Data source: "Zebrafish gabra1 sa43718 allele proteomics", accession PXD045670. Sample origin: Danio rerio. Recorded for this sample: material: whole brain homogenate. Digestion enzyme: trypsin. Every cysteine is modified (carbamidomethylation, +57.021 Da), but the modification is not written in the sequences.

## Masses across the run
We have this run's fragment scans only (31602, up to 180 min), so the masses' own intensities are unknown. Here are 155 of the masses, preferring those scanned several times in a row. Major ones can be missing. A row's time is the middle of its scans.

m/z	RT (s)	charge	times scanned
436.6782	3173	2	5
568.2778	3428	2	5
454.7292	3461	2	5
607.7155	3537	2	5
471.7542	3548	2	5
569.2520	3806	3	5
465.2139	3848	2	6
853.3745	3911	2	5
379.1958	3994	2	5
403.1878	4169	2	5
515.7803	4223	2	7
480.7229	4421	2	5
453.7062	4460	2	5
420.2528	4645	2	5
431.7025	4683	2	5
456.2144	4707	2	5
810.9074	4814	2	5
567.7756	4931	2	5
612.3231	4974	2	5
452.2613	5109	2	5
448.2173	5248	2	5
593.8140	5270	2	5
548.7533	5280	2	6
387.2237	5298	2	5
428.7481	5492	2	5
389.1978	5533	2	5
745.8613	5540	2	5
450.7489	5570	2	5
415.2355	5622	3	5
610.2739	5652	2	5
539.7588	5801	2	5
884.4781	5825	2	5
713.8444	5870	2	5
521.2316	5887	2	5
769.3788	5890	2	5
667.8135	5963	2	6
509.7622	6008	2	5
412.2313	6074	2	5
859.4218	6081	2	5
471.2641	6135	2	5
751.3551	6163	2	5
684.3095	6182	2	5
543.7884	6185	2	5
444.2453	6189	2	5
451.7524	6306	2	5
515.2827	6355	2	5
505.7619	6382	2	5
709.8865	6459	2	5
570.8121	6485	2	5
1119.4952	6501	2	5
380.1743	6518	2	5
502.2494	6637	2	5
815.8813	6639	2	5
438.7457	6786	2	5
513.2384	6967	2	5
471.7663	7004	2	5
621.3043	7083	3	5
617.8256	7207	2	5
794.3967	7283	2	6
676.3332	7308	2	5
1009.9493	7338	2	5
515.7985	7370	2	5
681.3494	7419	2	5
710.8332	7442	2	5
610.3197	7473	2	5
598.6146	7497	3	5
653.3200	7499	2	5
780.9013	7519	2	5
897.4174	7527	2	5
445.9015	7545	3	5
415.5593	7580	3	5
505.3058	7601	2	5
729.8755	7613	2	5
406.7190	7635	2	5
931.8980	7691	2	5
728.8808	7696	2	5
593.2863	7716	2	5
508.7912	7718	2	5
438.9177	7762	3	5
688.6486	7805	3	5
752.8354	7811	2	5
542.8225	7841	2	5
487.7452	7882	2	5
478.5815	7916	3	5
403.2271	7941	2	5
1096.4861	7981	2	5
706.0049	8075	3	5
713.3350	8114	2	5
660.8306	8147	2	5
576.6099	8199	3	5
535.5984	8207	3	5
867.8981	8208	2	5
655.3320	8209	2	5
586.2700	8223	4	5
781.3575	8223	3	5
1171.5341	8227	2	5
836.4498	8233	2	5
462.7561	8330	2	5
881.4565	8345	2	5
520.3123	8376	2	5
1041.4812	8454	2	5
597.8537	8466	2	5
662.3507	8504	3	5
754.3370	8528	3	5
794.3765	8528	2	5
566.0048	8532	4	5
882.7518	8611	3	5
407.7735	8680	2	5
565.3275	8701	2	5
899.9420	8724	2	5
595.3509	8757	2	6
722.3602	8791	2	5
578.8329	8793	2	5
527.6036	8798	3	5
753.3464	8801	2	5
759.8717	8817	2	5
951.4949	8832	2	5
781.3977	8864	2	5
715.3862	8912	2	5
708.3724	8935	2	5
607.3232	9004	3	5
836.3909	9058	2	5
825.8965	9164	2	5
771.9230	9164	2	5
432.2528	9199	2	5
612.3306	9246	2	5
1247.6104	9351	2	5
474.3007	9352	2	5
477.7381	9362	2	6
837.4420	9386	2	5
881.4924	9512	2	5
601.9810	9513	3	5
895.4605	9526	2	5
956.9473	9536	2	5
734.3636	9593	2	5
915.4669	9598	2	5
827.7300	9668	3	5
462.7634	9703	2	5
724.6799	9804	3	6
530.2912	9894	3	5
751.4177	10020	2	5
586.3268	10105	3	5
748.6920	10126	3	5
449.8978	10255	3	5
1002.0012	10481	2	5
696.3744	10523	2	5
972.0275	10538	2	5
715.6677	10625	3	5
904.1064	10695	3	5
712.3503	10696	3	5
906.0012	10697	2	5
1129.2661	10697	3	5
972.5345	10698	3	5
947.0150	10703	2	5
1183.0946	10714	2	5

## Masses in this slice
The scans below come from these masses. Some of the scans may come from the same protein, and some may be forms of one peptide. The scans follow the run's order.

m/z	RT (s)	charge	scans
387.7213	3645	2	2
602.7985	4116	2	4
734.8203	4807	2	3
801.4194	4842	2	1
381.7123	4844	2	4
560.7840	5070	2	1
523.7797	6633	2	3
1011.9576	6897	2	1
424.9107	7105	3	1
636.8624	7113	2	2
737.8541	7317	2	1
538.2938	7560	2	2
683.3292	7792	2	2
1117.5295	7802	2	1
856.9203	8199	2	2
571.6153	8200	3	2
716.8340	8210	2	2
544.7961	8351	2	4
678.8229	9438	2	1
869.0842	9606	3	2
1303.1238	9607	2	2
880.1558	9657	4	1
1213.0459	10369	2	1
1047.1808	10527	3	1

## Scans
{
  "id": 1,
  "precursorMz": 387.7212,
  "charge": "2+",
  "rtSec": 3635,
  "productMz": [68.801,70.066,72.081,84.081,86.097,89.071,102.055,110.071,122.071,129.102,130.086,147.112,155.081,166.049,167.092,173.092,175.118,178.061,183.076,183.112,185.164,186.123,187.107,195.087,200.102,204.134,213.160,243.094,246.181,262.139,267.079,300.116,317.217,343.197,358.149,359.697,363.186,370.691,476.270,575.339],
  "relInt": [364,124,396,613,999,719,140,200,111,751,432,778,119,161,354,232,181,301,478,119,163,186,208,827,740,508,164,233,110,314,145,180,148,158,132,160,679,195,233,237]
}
Plausible peptides:
1) AQVITDK (confidence 99%)
Peak annotations: [(86.097, "imm. L/I"), (147.112, "y1"), (129.102, "y1-18"), (200.102, "b2"), (363.186, "y3"), (84.081, "imm. K-17"), (183.076, "b2-17"), (130.086, "y1-17"), (72.081, "imm. V"), (262.139, "y2"), (575.339, "y5"), (476.270, "y4"), (213.160, "internal VI"), (185.164, "internal VI-28"), (343.197, "y6-18^2")]

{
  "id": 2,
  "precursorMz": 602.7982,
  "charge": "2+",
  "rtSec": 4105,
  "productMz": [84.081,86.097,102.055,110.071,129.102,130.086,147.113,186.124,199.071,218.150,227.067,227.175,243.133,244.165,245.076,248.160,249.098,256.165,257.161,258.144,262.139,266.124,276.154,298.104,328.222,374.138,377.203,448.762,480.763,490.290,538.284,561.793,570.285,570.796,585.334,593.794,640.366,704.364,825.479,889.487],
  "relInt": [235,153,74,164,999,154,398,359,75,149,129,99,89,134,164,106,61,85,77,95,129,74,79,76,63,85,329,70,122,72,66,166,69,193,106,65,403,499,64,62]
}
Plausible peptides:
1) EDAGKPEM[Oxidation]LAK (confidence 99%)
Peak annotations: [(129.102, "y1-18"), (704.364, "y6"), (640.366, "y6-64"), (147.113, "y1"), (84.081, "imm. K-17"), (570.796, "precursor-64^2"), (245.076, "b2"), (130.086, "y1-17"), (86.097, "imm. L/I"), (218.150, "y2"), (227.067, "b2-18"), (480.763, "y9^2"), (374.138, "internal PEM[Oxidation]"), (257.161, "internal AGK"), (298.104, "b3-18"), (102.055, "a1"), (448.762, "y9-64^2"), (593.794, "precursor-18^2"), (825.479, "y8-64"), (889.487, "y8")]

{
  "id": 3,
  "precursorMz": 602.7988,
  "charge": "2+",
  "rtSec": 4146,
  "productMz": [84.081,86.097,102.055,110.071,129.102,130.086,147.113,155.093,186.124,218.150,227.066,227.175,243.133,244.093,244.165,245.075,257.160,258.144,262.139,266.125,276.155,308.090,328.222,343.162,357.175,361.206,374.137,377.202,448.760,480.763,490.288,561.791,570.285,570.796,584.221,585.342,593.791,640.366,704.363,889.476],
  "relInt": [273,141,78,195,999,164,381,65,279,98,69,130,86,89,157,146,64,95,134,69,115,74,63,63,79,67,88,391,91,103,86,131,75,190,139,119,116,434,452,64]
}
Same precursor as scan 2. Recurring here: that scan's b2, y1, y2, y6, y8 and y9^2.
Plausible peptides:
1) EDAGKPEM[Oxidation]LAK (confidence 99%)
Peak annotations: [(129.102, "y1-18"), (704.363, "y6"), (640.366, "y6-64"), (147.113, "y1"), (84.081, "imm. K-17"), (570.796, "precursor-64^2"), (130.086, "y1-17"), (245.075, "b2"), (86.097, "imm. L/I"), (593.791, "precursor-18^2"), (480.763, "y9^2"), (218.150, "y2"), (448.760, "y9-64^2"), (244.093, "internal DAG"), (374.137, "internal PEM[Oxidation]"), (102.055, "a1"), (227.066, "b2-18"), (257.160, "internal AGK"), (889.476, "y8")]

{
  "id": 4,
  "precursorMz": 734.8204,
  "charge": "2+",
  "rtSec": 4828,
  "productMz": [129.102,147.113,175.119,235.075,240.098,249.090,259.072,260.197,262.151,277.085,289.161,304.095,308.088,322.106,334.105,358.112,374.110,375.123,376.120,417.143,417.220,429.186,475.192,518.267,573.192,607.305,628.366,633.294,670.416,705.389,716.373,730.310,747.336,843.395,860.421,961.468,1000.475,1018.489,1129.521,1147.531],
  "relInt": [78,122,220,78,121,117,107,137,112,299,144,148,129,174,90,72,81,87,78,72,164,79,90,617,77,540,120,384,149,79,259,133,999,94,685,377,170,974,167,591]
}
Plausible peptides:
1) SSM[Oxidation]EGTLNDTQNR (confidence 99%)
Peak annotations: [(747.336, "y6"), (1018.489, "y9"), (860.421, "y7"), (518.267, "y4"), (1147.531, "y10"), (633.294, "y5"), (961.468, "y8"), (277.085, "internal M[Oxidation]E"), (175.119, "y1"), (322.106, "b3"), (1000.475, "y9-18"), (1129.521, "y10-18"), (417.220, "y3"), (304.095, "b3-18"), (289.161, "y2"), (730.310, "y6-17"), (249.090, "internal M[Oxidation]E-28"), (259.072, "internal M[Oxidation]E-18"), (843.395, "y7-17"), (334.105, "internal M[Oxidation]EG"), (235.075, "internal SM[Oxidation]")]

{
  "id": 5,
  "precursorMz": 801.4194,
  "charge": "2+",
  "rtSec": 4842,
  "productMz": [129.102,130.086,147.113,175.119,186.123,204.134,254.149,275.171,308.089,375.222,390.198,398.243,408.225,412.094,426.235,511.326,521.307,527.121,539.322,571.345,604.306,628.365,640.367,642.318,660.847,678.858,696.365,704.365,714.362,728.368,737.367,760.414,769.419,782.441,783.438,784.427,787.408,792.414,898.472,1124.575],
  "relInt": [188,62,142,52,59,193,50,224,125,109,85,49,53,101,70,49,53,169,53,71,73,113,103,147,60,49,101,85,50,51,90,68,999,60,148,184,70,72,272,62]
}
Compared with scan 3, the neutral mass is about 397.24 Da heavier. The peaks in common include that scan's y1 and y6. Moved by the same mass: scan 3's b2 to 642.318 (b6 here).
Plausible peptides:
1) AVAREDAGKPEM[Oxidation]LAK (confidence 90%)
Peak annotations: [(769.419, "precursor-64^2"), (898.472, "b9"), (129.102, "y1-18"), (642.318, "b6"), (147.113, "y1"), (640.367, "y6-64"), (704.365, "y6"), (792.414, "precursor-18^2"), (1124.575, "b11"), (130.086, "y1-17"), (408.225, "y7-17^2"), (728.368, "b14^2")]

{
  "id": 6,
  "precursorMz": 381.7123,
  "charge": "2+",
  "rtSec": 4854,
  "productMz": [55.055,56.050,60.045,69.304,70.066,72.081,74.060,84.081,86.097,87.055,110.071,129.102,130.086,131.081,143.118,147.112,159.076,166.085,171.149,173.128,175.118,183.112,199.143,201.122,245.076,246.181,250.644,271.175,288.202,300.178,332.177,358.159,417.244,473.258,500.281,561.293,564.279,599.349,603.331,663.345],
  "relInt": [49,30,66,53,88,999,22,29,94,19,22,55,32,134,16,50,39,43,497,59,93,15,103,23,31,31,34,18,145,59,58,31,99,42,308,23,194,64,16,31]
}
Plausible peptides:
1) VVCGVTK (confidence 90%)
Peak annotations: [(72.081, "imm. V"), (171.149, "a2"), (564.279, "y5"), (199.143, "b2"), (173.128, "internal VT-28"), (332.177, "y6^2"), (129.102, "y1-18"), (147.112, "y1"), (130.086, "y1-17"), (663.345, "y6"), (84.081, "imm. K-17"), (201.122, "internal VT"), (74.060, "imm. T"), (183.112, "internal VT-18")]

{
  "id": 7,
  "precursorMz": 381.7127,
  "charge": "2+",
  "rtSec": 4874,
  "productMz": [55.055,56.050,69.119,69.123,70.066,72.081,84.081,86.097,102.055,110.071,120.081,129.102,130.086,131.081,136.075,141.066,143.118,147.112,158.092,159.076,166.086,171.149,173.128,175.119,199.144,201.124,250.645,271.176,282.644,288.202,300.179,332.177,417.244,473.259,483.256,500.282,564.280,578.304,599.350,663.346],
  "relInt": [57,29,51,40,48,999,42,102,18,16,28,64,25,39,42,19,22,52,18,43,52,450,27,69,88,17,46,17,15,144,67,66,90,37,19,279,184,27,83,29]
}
The same precursor as scan 6 and at about the same time. Recurring here: scan 6's b2, y1, y5, y6 and y6^2.
Plausible peptides:
1) VVCGVTK (confidence 65%)
Peak annotations: [(72.081, "imm. V"), (171.149, "a2"), (564.280, "y5"), (199.144, "b2"), (332.177, "y6^2"), (129.102, "y1-18"), (147.112, "y1"), (84.081, "imm. K-17"), (663.346, "y6"), (173.128, "internal VT-28"), (130.086, "y1-17"), (201.124, "internal VT"), (282.644, "y5^2")]

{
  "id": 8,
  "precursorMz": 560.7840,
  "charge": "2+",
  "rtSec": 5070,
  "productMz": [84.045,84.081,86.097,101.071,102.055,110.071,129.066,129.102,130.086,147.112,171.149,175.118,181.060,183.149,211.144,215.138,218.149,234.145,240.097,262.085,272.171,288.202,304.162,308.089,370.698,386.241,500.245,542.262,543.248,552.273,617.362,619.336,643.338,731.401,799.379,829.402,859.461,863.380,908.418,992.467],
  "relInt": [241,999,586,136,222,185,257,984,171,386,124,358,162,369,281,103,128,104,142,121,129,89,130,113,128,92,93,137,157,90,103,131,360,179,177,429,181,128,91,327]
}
Plausible peptides:
1) KYGEPIEER (confidence 99%)
Peak annotations: [(84.081, "imm. K-17"), (86.097, "imm. L/I"), (829.402, "y7"), (643.338, "y5"), (175.118, "y1"), (992.467, "y8"), (84.045, "imm. E-18"), (102.055, "imm. E"), (304.162, "y2"), (552.273, "precursor-17^2")]

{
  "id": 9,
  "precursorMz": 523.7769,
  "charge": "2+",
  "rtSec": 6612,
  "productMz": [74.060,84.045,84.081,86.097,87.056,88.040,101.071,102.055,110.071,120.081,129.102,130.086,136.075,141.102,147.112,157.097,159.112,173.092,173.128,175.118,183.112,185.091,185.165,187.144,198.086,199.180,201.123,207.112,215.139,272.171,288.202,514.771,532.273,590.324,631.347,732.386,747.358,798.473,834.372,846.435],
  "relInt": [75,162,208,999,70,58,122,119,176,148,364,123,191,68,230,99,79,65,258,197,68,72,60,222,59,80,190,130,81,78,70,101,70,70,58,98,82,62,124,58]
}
Plausible peptides:
1) QSVTVDEIR (confidence 99%)
Peak annotations: [(86.097, "imm. L/I"), (175.118, "y1"), (84.045, "imm. E-18"), (101.071, "a1"), (102.055, "imm. E"), (514.771, "precursor-18^2"), (732.386, "y6"), (74.060, "imm. T"), (288.202, "y2"), (532.273, "y4"), (198.086, "b2-18"), (88.040, "imm. D")]

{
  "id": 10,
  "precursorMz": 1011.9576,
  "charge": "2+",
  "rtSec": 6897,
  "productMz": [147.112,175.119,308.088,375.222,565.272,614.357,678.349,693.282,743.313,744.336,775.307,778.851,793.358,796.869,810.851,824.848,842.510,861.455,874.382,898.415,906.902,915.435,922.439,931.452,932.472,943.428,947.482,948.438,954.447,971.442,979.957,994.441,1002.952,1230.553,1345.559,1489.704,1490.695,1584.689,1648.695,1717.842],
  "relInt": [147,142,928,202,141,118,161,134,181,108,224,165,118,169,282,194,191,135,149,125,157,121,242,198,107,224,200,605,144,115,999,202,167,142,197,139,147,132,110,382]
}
Plausible peptides:
1) DERYEHLSAEDM[Oxidation]GVVEK (confidence 99%)
Peak annotations: [(979.957, "precursor-64^2"), (922.439, "y16-64^2"), (943.428, "b7"), (775.307, "b13^2"), (375.222, "y3"), (1345.559, "b11"), (824.848, "b14^2"), (1002.952, "precursor-18^2"), (678.349, "y6"), (874.382, "b15^2"), (147.112, "y1"), (954.447, "y16^2"), (1230.553, "b10"), (693.282, "b5"), (1584.689, "b14-64"), (915.435, "a7"), (1648.695, "b14")]

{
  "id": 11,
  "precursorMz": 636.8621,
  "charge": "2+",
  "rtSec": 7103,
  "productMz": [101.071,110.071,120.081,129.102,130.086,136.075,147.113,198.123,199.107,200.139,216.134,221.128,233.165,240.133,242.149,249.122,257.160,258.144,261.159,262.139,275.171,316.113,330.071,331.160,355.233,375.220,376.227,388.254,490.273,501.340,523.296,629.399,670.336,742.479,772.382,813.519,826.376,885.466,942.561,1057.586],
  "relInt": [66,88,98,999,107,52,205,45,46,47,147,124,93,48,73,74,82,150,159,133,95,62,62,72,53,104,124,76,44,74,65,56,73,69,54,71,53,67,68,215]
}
Plausible peptides:
1) SKDEALQLIQK (confidence 99%)
Peak annotations: [(129.102, "y1-18"), (1057.586, "y9"), (147.113, "y1"), (258.144, "y2-17"), (216.134, "b2"), (130.086, "y1-17"), (275.171, "y2"), (257.160, "y2-18"), (388.254, "y3"), (501.340, "y4"), (331.160, "b3"), (813.519, "y7"), (742.479, "y6"), (942.561, "y8"), (885.466, "b8"), (101.071, "imm. Q"), (316.113, "internal DEA"), (629.399, "y5"), (772.382, "b7"), (355.233, "internal LQL"), (199.107, "b2-17"), (198.123, "b2-18")]

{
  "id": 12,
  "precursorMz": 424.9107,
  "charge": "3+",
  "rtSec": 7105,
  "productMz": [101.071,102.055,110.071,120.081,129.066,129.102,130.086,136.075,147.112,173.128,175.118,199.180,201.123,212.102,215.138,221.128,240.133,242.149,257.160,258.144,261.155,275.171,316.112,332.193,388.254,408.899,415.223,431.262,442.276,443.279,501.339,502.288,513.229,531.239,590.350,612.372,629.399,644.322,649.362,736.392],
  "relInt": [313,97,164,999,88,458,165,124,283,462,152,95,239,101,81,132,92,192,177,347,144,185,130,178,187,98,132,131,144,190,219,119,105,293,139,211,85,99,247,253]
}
The same neutral mass as scan 11, at another charge and at about the same time. The peaks in common include that scan's y1, y2, y3, y4 and y5.
Plausible peptides:
1) SKDEALQLIQK (confidence 99%)
Peak annotations: [(129.102, "y1-18"), (258.144, "y2-17"), (101.071, "imm. Q"), (531.239, "b5"), (147.112, "y1"), (501.339, "y4"), (612.372, "y5-17"), (388.254, "y3"), (275.171, "y2"), (257.160, "y2-18"), (130.086, "y1-17"), (316.112, "internal DEA"), (513.229, "b5-18"), (644.322, "b6"), (102.055, "imm. E"), (629.399, "y5")]

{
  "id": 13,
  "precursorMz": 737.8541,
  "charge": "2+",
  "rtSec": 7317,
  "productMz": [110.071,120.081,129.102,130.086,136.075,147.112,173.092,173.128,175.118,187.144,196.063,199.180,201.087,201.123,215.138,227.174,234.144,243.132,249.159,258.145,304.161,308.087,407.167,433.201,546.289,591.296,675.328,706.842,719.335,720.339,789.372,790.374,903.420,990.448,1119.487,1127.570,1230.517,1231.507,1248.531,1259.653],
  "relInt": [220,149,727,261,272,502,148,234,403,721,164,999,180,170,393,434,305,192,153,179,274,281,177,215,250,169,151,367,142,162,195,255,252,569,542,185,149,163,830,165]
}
Plausible peptides:
1) LLEESNNELEER (confidence 99%)
Peak annotations: [(199.180, "a2"), (1248.531, "y10"), (990.448, "y8"), (1119.487, "y9"), (227.174, "b2"), (175.118, "y1"), (215.138, "internal LE-28"), (304.161, "y2"), (903.420, "y7"), (546.289, "y4"), (433.201, "y3"), (789.372, "y6"), (243.132, "internal LE"), (1231.507, "y10-17"), (675.328, "y5"), (1230.517, "y10-18")]

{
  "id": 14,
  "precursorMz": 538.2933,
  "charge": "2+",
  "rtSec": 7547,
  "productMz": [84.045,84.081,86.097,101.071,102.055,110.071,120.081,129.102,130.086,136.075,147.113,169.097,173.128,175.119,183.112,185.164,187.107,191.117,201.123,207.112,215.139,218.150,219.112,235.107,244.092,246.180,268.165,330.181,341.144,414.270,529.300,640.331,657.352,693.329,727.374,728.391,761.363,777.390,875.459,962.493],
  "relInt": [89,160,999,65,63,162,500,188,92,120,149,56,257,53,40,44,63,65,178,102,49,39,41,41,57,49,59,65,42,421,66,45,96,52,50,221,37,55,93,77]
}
Plausible peptides:
1) LSFAQDPAVK (confidence 99%)
Peak annotations: [(86.097, "imm. L/I"), (120.081, "imm. F"), (414.270, "y4"), (173.128, "a2"), (728.391, "y7"), (129.102, "y1-18"), (201.123, "b2"), (84.081, "imm. K-17"), (147.113, "y1"), (207.112, "internal SF-28"), (657.352, "y6"), (875.459, "y8"), (130.086, "y1-17"), (84.045, "imm. Q-17"), (962.493, "y9"), (529.300, "y5"), (101.071, "imm. Q"), (191.117, "internal FA-28"), (330.181, "b3-18"), (268.165, "internal PAV"), (244.092, "internal QD"), (169.097, "internal PA"), (246.180, "y2"), (640.331, "y6-17"), (341.144, "internal QDP"), (235.107, "internal SF"), (219.112, "internal FA"), (183.112, "b2-18")]

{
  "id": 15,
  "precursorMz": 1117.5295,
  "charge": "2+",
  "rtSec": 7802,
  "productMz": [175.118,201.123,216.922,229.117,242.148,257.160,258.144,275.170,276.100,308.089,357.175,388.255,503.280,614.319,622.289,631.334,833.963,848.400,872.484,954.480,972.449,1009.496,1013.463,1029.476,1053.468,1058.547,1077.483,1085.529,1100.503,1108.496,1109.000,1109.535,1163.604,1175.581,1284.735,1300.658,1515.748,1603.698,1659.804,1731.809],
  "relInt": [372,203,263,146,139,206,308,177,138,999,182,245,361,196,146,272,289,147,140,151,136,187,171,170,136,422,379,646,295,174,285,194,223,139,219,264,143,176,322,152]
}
Plausible peptides:
1) DLM[Oxidation]QAGSSQHYQQLQDLQK (confidence 98%)
Peak annotations: [(1085.529, "precursor-64^2"), (503.280, "y4"), (1659.804, "y14"), (258.144, "y2-17"), (1109.000, "precursor-17^2"), (631.334, "y5"), (1300.658, "y10"), (388.255, "y3"), (1163.604, "y9"), (257.160, "y2-18"), (201.123, "a2"), (614.319, "y5-17"), (357.175, "internal LQD"), (275.170, "y2"), (1603.698, "b14"), (229.117, "b2"), (1515.748, "y12"), (872.484, "y7")]

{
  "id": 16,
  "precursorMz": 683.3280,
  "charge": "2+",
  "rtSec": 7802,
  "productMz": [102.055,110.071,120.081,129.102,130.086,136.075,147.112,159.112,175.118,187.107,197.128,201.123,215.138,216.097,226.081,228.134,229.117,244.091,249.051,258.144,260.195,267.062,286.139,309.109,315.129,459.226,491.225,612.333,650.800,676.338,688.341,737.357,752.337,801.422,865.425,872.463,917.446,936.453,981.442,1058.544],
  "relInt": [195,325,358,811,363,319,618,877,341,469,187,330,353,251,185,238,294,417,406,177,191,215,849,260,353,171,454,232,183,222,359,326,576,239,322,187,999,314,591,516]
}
Plausible peptides:
1) SVNEALGWM[Oxidation]NTK (confidence 90%)
Peak annotations: [(159.112, "a2"), (129.102, "y1-18"), (147.112, "y1"), (752.337, "y6"), (187.107, "b2"), (491.225, "y4-18"), (130.086, "y1-17"), (688.341, "y6-64"), (315.129, "internal NEA"), (865.425, "y7"), (936.453, "y8"), (801.422, "y7-64"), (102.055, "imm. E"), (872.463, "y8-64")]

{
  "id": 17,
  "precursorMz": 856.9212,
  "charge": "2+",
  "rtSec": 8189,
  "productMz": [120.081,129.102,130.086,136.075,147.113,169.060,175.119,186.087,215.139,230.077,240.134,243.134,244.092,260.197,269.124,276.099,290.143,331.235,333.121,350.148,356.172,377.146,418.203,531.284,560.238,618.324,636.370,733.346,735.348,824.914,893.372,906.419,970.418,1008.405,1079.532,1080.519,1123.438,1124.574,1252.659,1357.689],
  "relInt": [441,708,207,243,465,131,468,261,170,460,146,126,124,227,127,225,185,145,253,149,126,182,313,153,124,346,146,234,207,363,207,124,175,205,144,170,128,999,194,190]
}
Plausible peptides:
1) GQM[Oxidation]QKPFEDASFALK (confidence 99%)
Peak annotations: [(1124.574, "y10"), (129.102, "y1-18"), (147.113, "y1"), (120.081, "imm. F"), (824.914, "precursor-64^2"), (618.324, "y11-17^2"), (186.087, "b2"), (333.121, "b3"), (260.197, "y2"), (130.086, "y1-17"), (1252.659, "y11"), (636.370, "y6"), (331.235, "y3"), (169.060, "b2-17"), (269.124, "b3-64"), (560.238, "internal PFEDA")]

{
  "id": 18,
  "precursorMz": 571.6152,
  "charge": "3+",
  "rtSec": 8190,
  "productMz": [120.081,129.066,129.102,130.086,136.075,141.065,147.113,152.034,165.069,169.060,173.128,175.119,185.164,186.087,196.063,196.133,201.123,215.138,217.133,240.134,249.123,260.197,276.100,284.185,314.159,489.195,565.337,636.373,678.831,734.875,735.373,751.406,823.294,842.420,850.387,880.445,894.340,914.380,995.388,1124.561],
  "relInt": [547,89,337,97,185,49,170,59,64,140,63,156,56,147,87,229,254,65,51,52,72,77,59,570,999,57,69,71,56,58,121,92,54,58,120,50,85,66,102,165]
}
Same neutral mass as scan 17, in a different charge state and at about the same time. Shared peaks include scan 17's b2, y1, y2, y6 and y10.
Plausible peptides:
1) GQM[Oxidation]QKPFEDASFALK (confidence 99%)
Peak annotations: [(120.081, "imm. F"), (129.102, "y1-18"), (147.113, "y1"), (1124.561, "y10"), (186.087, "b2"), (169.060, "b2-17"), (130.086, "y1-17"), (751.406, "y7"), (260.197, "y2"), (636.373, "y6"), (565.337, "y5"), (489.195, "internal PFED"), (880.445, "y8")]

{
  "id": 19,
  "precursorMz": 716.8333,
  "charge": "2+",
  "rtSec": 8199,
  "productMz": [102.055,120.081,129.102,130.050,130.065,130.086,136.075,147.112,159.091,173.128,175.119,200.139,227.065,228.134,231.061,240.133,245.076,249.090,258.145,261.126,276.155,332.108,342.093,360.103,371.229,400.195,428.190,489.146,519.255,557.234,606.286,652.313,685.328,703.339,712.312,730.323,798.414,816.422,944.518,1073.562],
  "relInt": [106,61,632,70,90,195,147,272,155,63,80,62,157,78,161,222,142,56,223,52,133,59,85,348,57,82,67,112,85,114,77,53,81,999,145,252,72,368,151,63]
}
Plausible peptides:
1) [Acetyl]-SDDEKLPSGWEK (confidence 99%)
Peak annotations: [(703.339, "y6"), (129.102, "y1-18"), (816.422, "y7"), (360.103, "b3"), (147.112, "y1"), (730.323, "b6"), (258.145, "y2-18"), (130.086, "y1-17"), (231.061, "internal DD"), (227.065, "b2-18"), (159.091, "imm. W"), (944.518, "y8"), (712.312, "b6-18"), (245.076, "b2"), (276.155, "y2"), (557.234, "internal PSGWE"), (489.146, "b4"), (102.055, "a1"), (342.093, "b3-18"), (519.255, "y4"), (685.328, "y6-18"), (606.286, "y5"), (798.414, "y7-18"), (130.050, "b1"), (428.190, "internal PSGW"), (1073.562, "y9"), (332.108, "a3"), (371.229, "internal EKL"), (652.313, "y11^2")]

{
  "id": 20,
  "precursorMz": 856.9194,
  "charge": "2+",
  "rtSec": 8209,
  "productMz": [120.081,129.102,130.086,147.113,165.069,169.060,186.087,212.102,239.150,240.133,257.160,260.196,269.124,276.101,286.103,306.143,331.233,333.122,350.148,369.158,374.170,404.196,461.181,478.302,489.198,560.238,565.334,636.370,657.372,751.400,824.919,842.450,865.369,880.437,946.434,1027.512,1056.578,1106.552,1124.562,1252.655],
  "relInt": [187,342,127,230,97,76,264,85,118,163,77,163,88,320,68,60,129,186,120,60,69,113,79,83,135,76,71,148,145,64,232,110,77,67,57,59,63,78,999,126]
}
Same neutral mass as scan 18, at another charge and at about the same time. Shared peaks include that scan's b2, y1, y2, y5, y6, y7, y8 and y10.
Plausible peptides:
1) GQM[Oxidation]QKPFEDASFALK (confidence 99%)
Peak annotations: [(1124.562, "y10"), (129.102, "y1-18"), (276.101, "internal QM[Oxidation]"), (186.087, "b2"), (824.919, "precursor-64^2"), (147.113, "y1"), (120.081, "imm. F"), (333.122, "b3"), (260.196, "y2"), (636.370, "y6"), (489.198, "internal PFED"), (331.233, "y3"), (130.086, "y1-17"), (1252.655, "y11"), (404.196, "internal M[Oxidation]QK"), (269.124, "b3-64"), (478.302, "y4"), (461.181, "b4"), (1106.552, "y10-18"), (257.160, "internal QK"), (169.060, "b2-17"), (560.238, "internal PFEDA"), (565.334, "y5"), (374.170, "internal PFE"), (880.437, "y8"), (751.400, "y7"), (306.143, "internal ASF"), (1027.512, "y9")]

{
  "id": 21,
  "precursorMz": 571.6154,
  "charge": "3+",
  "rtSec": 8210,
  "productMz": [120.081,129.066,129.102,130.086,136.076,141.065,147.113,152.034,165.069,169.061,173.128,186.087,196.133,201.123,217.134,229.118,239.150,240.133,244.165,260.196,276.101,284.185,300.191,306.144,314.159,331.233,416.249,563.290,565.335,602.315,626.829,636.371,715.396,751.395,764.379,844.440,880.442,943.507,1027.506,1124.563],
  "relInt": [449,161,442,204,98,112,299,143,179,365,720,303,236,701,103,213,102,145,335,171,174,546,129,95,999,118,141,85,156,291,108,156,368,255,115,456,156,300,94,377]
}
The same neutral mass as scan 20, in a different charge state and at about the same time. The peaks in common include that scan's y2, y3, y5, y6, y7, y8, y9 and y10.
Plausible peptides:
1) GQM[Oxidation]QKPFEDASFALK (confidence 99%)
Peak annotations: [(120.081, "imm. F"), (129.102, "y1-18"), (1124.563, "y10"), (169.061, "b2-17"), (186.087, "b2"), (147.113, "y1"), (751.395, "y7"), (130.086, "y1-17"), (260.196, "y2"), (565.335, "y5"), (636.371, "y6"), (880.442, "y8"), (331.233, "y3"), (764.379, "y13^2"), (626.829, "y11^2"), (306.144, "internal ASF"), (1027.506, "y9")]
Likely co-fragmented peptide: SLVEIADTAPK, charge 2, m/z 572.32; its peaks: b2 201.123, y2 244.165, b3 300.191, y4 416.249, y6 602.315, y7 715.396, y8 844.440, y9 943.507

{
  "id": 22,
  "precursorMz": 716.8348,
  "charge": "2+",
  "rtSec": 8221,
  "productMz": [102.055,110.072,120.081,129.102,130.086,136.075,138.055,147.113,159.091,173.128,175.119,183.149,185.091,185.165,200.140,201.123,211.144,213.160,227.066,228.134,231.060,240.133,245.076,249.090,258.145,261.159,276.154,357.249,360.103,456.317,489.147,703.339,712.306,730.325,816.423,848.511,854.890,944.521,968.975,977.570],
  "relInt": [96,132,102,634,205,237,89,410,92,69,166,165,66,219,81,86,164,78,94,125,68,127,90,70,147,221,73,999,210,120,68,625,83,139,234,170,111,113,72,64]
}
The same precursor as scan 19 and at about the same time. Shared peaks include that scan's b3, b4, b6, y1, y2, y6, y7 and y8.
Plausible peptides:
1) [Acetyl]-SDDEKLPSGWEK (confidence 99%)
Peak annotations: [(129.102, "y1-18"), (703.339, "y6"), (147.113, "y1"), (816.423, "y7"), (360.103, "b3"), (130.086, "y1-17"), (258.145, "y2-18"), (730.325, "b6"), (944.521, "y8"), (102.055, "a1"), (227.066, "b2-18"), (159.091, "imm. W"), (245.076, "b2"), (276.154, "y2"), (489.147, "b4")]

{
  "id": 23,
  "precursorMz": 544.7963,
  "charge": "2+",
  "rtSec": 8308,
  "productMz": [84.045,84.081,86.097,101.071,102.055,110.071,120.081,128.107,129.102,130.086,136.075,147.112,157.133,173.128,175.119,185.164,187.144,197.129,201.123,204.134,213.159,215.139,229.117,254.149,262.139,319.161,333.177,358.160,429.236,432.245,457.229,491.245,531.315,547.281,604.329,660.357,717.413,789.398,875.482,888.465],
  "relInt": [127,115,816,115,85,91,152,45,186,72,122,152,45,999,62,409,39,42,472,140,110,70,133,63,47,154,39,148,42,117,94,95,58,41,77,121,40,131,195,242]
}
Plausible peptides:
1) TVVEEVIDGK (confidence 99%)
Peak annotations: [(173.128, "a2"), (86.097, "imm. L/I"), (201.123, "b2"), (185.164, "internal VI-28"), (888.465, "y8"), (129.102, "y1-18"), (319.161, "y3"), (147.112, "y1"), (358.160, "internal VEE"), (204.134, "y2"), (229.117, "internal VE"), (789.398, "y7"), (84.045, "imm. E-18"), (660.357, "y6"), (432.245, "y4"), (84.081, "imm. K-17"), (213.159, "internal VI"), (457.229, "internal VVEE"), (102.055, "imm. E"), (130.086, "y1-17"), (531.315, "y5"), (429.236, "b4")]

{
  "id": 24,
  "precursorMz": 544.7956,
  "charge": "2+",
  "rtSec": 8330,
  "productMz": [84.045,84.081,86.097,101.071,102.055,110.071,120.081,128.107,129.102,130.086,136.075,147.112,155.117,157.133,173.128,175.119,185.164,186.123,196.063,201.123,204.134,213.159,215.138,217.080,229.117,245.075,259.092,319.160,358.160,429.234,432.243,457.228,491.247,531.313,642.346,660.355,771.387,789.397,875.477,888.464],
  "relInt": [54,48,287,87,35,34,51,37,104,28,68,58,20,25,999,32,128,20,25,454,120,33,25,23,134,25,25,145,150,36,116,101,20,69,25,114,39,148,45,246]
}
Same precursor as scan 23 and at about the same time. Recurring here: scan 23's y1, y2, y3, y4, y5, y6, y7 and y8.
Plausible peptides:
1) TVVEEVIDGK (confidence 99%)
Peak annotations: [(173.128, "a2"), (201.123, "b2"), (86.097, "imm. L/I"), (888.464, "y8"), (358.160, "internal VEE"), (789.397, "y7"), (319.160, "y3"), (229.117, "internal VE"), (185.164, "internal VI-28"), (204.134, "y2"), (432.243, "y4"), (660.355, "y6"), (129.102, "y1-18"), (457.228, "internal VVEE"), (531.313, "y5"), (147.112, "y1"), (84.045, "imm. E-18"), (84.081, "imm. K-17"), (771.387, "y7-18"), (429.234, "b4"), (102.055, "imm. E"), (213.159, "internal VI"), (130.086, "y1-17"), (259.092, "internal EE"), (642.346, "y6-18"), (186.123, "y2-18")]

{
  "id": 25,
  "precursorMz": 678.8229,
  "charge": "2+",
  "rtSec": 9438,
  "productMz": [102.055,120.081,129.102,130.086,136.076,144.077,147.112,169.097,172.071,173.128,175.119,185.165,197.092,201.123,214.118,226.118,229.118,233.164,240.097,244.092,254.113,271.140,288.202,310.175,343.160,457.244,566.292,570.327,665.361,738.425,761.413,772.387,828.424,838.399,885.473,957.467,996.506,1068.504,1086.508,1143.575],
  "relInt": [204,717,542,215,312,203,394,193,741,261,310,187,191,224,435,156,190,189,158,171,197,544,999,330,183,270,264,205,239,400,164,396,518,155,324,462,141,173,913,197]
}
Plausible peptides:
1) NGVEEYVYDLR (confidence 99%)
Peak annotations: [(288.202, "y2"), (1086.508, "y8"), (172.071, "b2"), (271.140, "b3"), (828.424, "y6"), (957.467, "y7"), (136.076, "imm. Y"), (175.119, "y1"), (566.292, "y4"), (665.361, "y5"), (201.123, "internal VE-28"), (102.055, "imm. E"), (144.077, "a2"), (254.113, "b3-17"), (229.118, "internal VE"), (1068.504, "y8-18")]

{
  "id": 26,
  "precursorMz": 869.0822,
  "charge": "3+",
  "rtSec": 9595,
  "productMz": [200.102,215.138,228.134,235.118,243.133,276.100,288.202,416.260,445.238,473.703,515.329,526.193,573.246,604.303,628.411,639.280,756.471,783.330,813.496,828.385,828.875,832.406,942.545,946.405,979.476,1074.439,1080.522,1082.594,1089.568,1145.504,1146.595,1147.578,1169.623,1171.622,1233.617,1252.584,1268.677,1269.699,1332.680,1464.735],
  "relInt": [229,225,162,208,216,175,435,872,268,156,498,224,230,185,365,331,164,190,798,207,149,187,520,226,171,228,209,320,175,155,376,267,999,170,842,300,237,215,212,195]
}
Plausible peptides:
1) YSM[Oxidation]QLSGYQAQVSGM[Oxidation]EGQLVQLR (confidence 99%)
Peak annotations: [(1169.623, "y11-64"), (416.260, "y3"), (1233.617, "y11"), (813.496, "y7"), (942.545, "y8"), (515.329, "y4"), (288.202, "y2"), (1146.595, "y10"), (628.411, "y5"), (639.280, "b5"), (1082.594, "y10-64"), (200.102, "internal QA"), (1074.439, "b9"), (946.405, "b8"), (526.193, "b4"), (1332.680, "y12"), (783.330, "b7"), (1089.568, "y9"), (276.100, "internal M[Oxidation]Q"), (756.471, "y6"), (228.134, "internal QV"), (1145.504, "b10")]

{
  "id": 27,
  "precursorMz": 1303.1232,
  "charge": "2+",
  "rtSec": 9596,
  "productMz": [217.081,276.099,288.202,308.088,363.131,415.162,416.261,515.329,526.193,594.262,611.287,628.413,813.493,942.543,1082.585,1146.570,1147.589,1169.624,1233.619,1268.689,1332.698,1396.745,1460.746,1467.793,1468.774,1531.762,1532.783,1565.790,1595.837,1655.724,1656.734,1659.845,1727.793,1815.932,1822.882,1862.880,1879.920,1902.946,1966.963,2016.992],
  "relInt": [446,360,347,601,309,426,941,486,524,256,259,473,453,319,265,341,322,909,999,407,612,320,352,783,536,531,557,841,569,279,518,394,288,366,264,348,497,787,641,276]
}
The same neutral mass as scan 26, at another charge and at about the same time. The peaks in common include scan 26's y2, y3, y4, y5, y7, y8, y11 and y12.
Plausible peptides:
1) YSM[Oxidation]QLSGYQAQVSGM[Oxidation]EGQLVQLR (confidence 99%)
Peak annotations: [(1233.619, "y11"), (416.261, "y3"), (1169.624, "y11-64"), (1467.793, "y14-64"), (1966.963, "y18"), (1332.698, "y12"), (1595.837, "y15-64"), (526.193, "b4"), (1879.920, "y17"), (515.329, "y4"), (628.413, "y5"), (813.493, "y7"), (1268.689, "y12-64"), (1659.845, "y15"), (1815.932, "y17-64"), (276.099, "internal M[Oxidation]Q"), (1460.746, "y13"), (1862.880, "y17-17"), (288.202, "y2"), (1396.745, "y13-64"), (942.543, "y8"), (363.131, "internal SM[Oxidation]Q"), (1082.585, "y10-64")]

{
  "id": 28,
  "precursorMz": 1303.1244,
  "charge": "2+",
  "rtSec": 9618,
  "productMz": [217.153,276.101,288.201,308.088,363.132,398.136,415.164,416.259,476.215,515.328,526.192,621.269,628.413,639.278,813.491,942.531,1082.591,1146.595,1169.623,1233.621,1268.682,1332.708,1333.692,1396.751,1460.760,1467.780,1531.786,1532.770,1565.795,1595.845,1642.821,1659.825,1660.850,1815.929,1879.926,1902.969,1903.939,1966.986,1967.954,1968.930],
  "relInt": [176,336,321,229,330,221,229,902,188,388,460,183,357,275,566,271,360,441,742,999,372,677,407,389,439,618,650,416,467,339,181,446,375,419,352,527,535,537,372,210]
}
Same precursor as scan 27 and at about the same time. The peaks in common include scan 27's y7, y8, y11, y12, y13, y15, y17 and y18.
Plausible peptides:
1) YSM[Oxidation]QLSGYQAQVSGM[Oxidation]EGQLVQLR (confidence 99%)
Peak annotations: [(1233.621, "y11"), (416.259, "y3"), (1169.623, "y11-64"), (1332.708, "y12"), (1531.786, "y14"), (1467.780, "y14-64"), (813.491, "y7"), (1966.986, "y18"), (1902.969, "y18-64"), (526.192, "b4"), (1659.825, "y15"), (1146.595, "y10"), (1460.760, "y13"), (1815.929, "y17-64"), (1396.751, "y13-64"), (515.328, "y4"), (1082.591, "y10-64"), (628.413, "y5"), (1879.926, "y17"), (1595.845, "y15-64"), (276.101, "internal M[Oxidation]Q"), (363.132, "internal SM[Oxidation]Q"), (288.201, "y2"), (639.278, "b5"), (942.531, "y8"), (398.136, "b3"), (476.215, "internal SM[Oxidation]QL"), (621.269, "b5-18"), (1642.821, "y15-17")]

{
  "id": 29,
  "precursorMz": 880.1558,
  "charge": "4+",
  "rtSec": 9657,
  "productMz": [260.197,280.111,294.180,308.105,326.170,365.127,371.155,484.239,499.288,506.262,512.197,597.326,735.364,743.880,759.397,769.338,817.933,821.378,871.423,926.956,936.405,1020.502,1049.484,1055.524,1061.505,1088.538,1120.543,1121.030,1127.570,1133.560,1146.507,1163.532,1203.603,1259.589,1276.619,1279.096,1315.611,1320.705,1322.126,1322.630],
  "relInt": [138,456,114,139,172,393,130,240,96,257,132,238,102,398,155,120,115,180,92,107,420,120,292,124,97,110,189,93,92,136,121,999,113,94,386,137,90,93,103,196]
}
Plausible peptides:
1) CFGFVTYSSTEEADAAM[Oxidation]SARPHIVDGNNVDLK (confidence 90%)
Peak annotations: [(280.111, "a2"), (365.127, "b3"), (1322.630, "y25^2 isotope"), (759.397, "y7"), (308.105, "b2"), (260.197, "y2"), (512.197, "b4"), (1055.524, "y20^2"), (817.933, "y15^2"), (926.956, "y17^2"), (1322.126, "y25^2"), (1320.705, "y12")]

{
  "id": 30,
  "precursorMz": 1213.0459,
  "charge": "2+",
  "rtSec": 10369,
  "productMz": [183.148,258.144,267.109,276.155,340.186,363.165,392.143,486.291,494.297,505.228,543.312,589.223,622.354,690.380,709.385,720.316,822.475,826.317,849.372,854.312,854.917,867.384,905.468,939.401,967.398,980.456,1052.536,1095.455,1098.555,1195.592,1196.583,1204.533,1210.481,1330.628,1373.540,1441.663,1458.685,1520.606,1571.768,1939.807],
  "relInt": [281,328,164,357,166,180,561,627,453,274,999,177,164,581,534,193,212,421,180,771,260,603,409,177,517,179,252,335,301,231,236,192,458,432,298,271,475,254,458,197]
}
Plausible peptides:
1) DDIEDEHLQDYFSQFGPIEK (confidence 99%)
Peak annotations: [(543.312, "y5"), (854.312, "b7"), (486.291, "y4"), (690.380, "y6"), (967.398, "b8"), (1458.685, "y12"), (1571.768, "y13"), (1210.481, "b10"), (1330.628, "y11"), (826.317, "a7"), (905.468, "y8"), (276.155, "y2"), (1095.455, "b9"), (258.144, "y2-18"), (1373.540, "b11"), (1441.663, "y12-17"), (854.917, "y14^2"), (1520.606, "b12"), (1052.536, "y9"), (1939.807, "b16"), (1204.533, "precursor-17^2"), (363.165, "internal FSQ"), (939.401, "a8"), (340.186, "internal PIE"), (267.109, "internal EH")]

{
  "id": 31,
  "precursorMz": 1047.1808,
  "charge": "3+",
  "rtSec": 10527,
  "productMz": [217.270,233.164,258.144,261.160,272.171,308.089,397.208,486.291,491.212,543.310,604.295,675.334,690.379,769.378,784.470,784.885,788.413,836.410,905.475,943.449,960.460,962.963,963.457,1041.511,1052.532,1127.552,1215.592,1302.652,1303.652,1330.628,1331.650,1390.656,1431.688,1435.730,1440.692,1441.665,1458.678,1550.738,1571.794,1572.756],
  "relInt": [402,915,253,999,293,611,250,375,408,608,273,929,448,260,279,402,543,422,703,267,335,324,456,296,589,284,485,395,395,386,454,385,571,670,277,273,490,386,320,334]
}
Compared with scan 30, the neutral mass is about 714.44 Da heavier. The peaks in common include scan 30's y4, y5, y6, y8, y9, y11, y12 and y13.
Plausible peptides:
1) IFVGGLKDDIEDEHLQDYFSQFGPIEK (confidence 99%)
Peak annotations: [(261.160, "b2"), (233.164, "a2"), (905.475, "y8"), (543.310, "y5"), (1052.532, "y9"), (1431.688, "b13"), (1458.678, "y12"), (1215.592, "y10"), (963.457, "b17^2 isotope"), (690.379, "y6"), (784.885, "b14^2"), (1303.652, "b12 isotope"), (1302.652, "b12"), (1330.628, "y11"), (1550.738, "b14-18"), (1390.656, "y24^2"), (486.291, "y4"), (960.460, "y25^3"), (962.963, "b17^2"), (1571.794, "y13"), (1041.511, "precursor-17^3"), (1440.692, "y12-18"), (1441.665, "y12-17"), (258.144, "y2-18"), (397.208, "internal GPIE")]

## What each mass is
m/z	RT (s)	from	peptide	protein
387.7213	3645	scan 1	AQVITDK	hnrnpa0l
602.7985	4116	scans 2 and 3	EDAGKPEM[Oxidation]LAK	hnrnpa0l
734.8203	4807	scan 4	SSM[Oxidation]EGTLNDTQNR	krt1-19e
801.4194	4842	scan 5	AVAREDAGKPEM[Oxidation]LAK	hnrnpa0l
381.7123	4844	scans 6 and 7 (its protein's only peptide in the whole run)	VVCGVTK	rassf9 (rests on one peptide)
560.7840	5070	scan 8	KYGEPIEER	hspa4l
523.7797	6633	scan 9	QSVTVDEIR	kif3a
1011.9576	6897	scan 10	DERYEHLSAEDM[Oxidation]GVVEK	hspa4l
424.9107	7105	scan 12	SKDEALQLIQK	pin1
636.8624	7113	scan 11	SKDEALQLIQK	pin1
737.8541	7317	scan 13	LLEESNNELEER	kif3a
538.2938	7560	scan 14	LSFAQDPAVK	hspa4l
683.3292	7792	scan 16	SVNEALGWM[Oxidation]NTK	hspa4l
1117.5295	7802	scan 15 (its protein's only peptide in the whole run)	DLM[Oxidation]QAGSSQHYQQLQDLQK	acsf2 (rests on one peptide)
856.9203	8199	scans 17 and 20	GQM[Oxidation]QKPFEDASFALK	pin1
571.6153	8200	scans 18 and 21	GQM[Oxidation]QKPFEDASFALK	pin1
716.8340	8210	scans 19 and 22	[Acetyl]-SDDEKLPSGWEK	pin1
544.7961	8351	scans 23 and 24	TVVEEVIDGK	krt1-19e
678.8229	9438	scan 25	NGVEEYVYDLR	hspa4l
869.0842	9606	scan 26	YSM[Oxidation]QLSGYQAQVSGM[Oxidation]EGQLVQLR	krt1-19e
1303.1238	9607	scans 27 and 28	YSM[Oxidation]QLSGYQAQVSGM[Oxidation]EGQLVQLR	krt1-19e
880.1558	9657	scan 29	CFGFVTYSSTEEADAAM[Oxidation]SARPHIVDGNNVDLK	hnrnpa0l
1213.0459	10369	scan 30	DDIEDEHLQDYFSQFGPIEK	hnrnpa0l
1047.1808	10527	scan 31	IFVGGLKDDIEDEHLQDYFSQFGPIEK	hnrnpa0l

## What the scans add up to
- Scans 1, 2, 3, 5, 29, 30 and 31: 6 peptides of Heterogeneous nuclear ribonucleoprotein A0,-like (hnrnpa0l, Q7ZU48). These scans cover residues 48-79, 81-95 and 99-132 of its 302 residues.
- Scans 4, 23, 24, 26, 27 and 28: 3 peptides of Si:dkeyp-113d7.4 protein (krt1-19e, Q1JQ08). These scans cover residues 369-404 and 468-477 of its 488 residues.
- Scans 8, 10, 14, 16 and 25: 5 peptides of Heat shock 70 kDa protein 4L (hspa4l, X1WBR5). These scans cover residues 614-624, 675-683, 715-743 and 750-759 of its 826 residues.
- Scans 9 and 13: 2 peptides of Kinesin-like protein (kif3a, E9QB71). These scans cover residues 38-46 and 497-508 of its 701 residues.
- Scans 11, 12, 17, 18, 19, 20, 21 and 22: 3 peptides of Peptidyl-prolyl cis-trans isomerase (pin1, Q6PBX1). These scans cover residues 2-13, 77-87 and 124-138 of its 159 residues.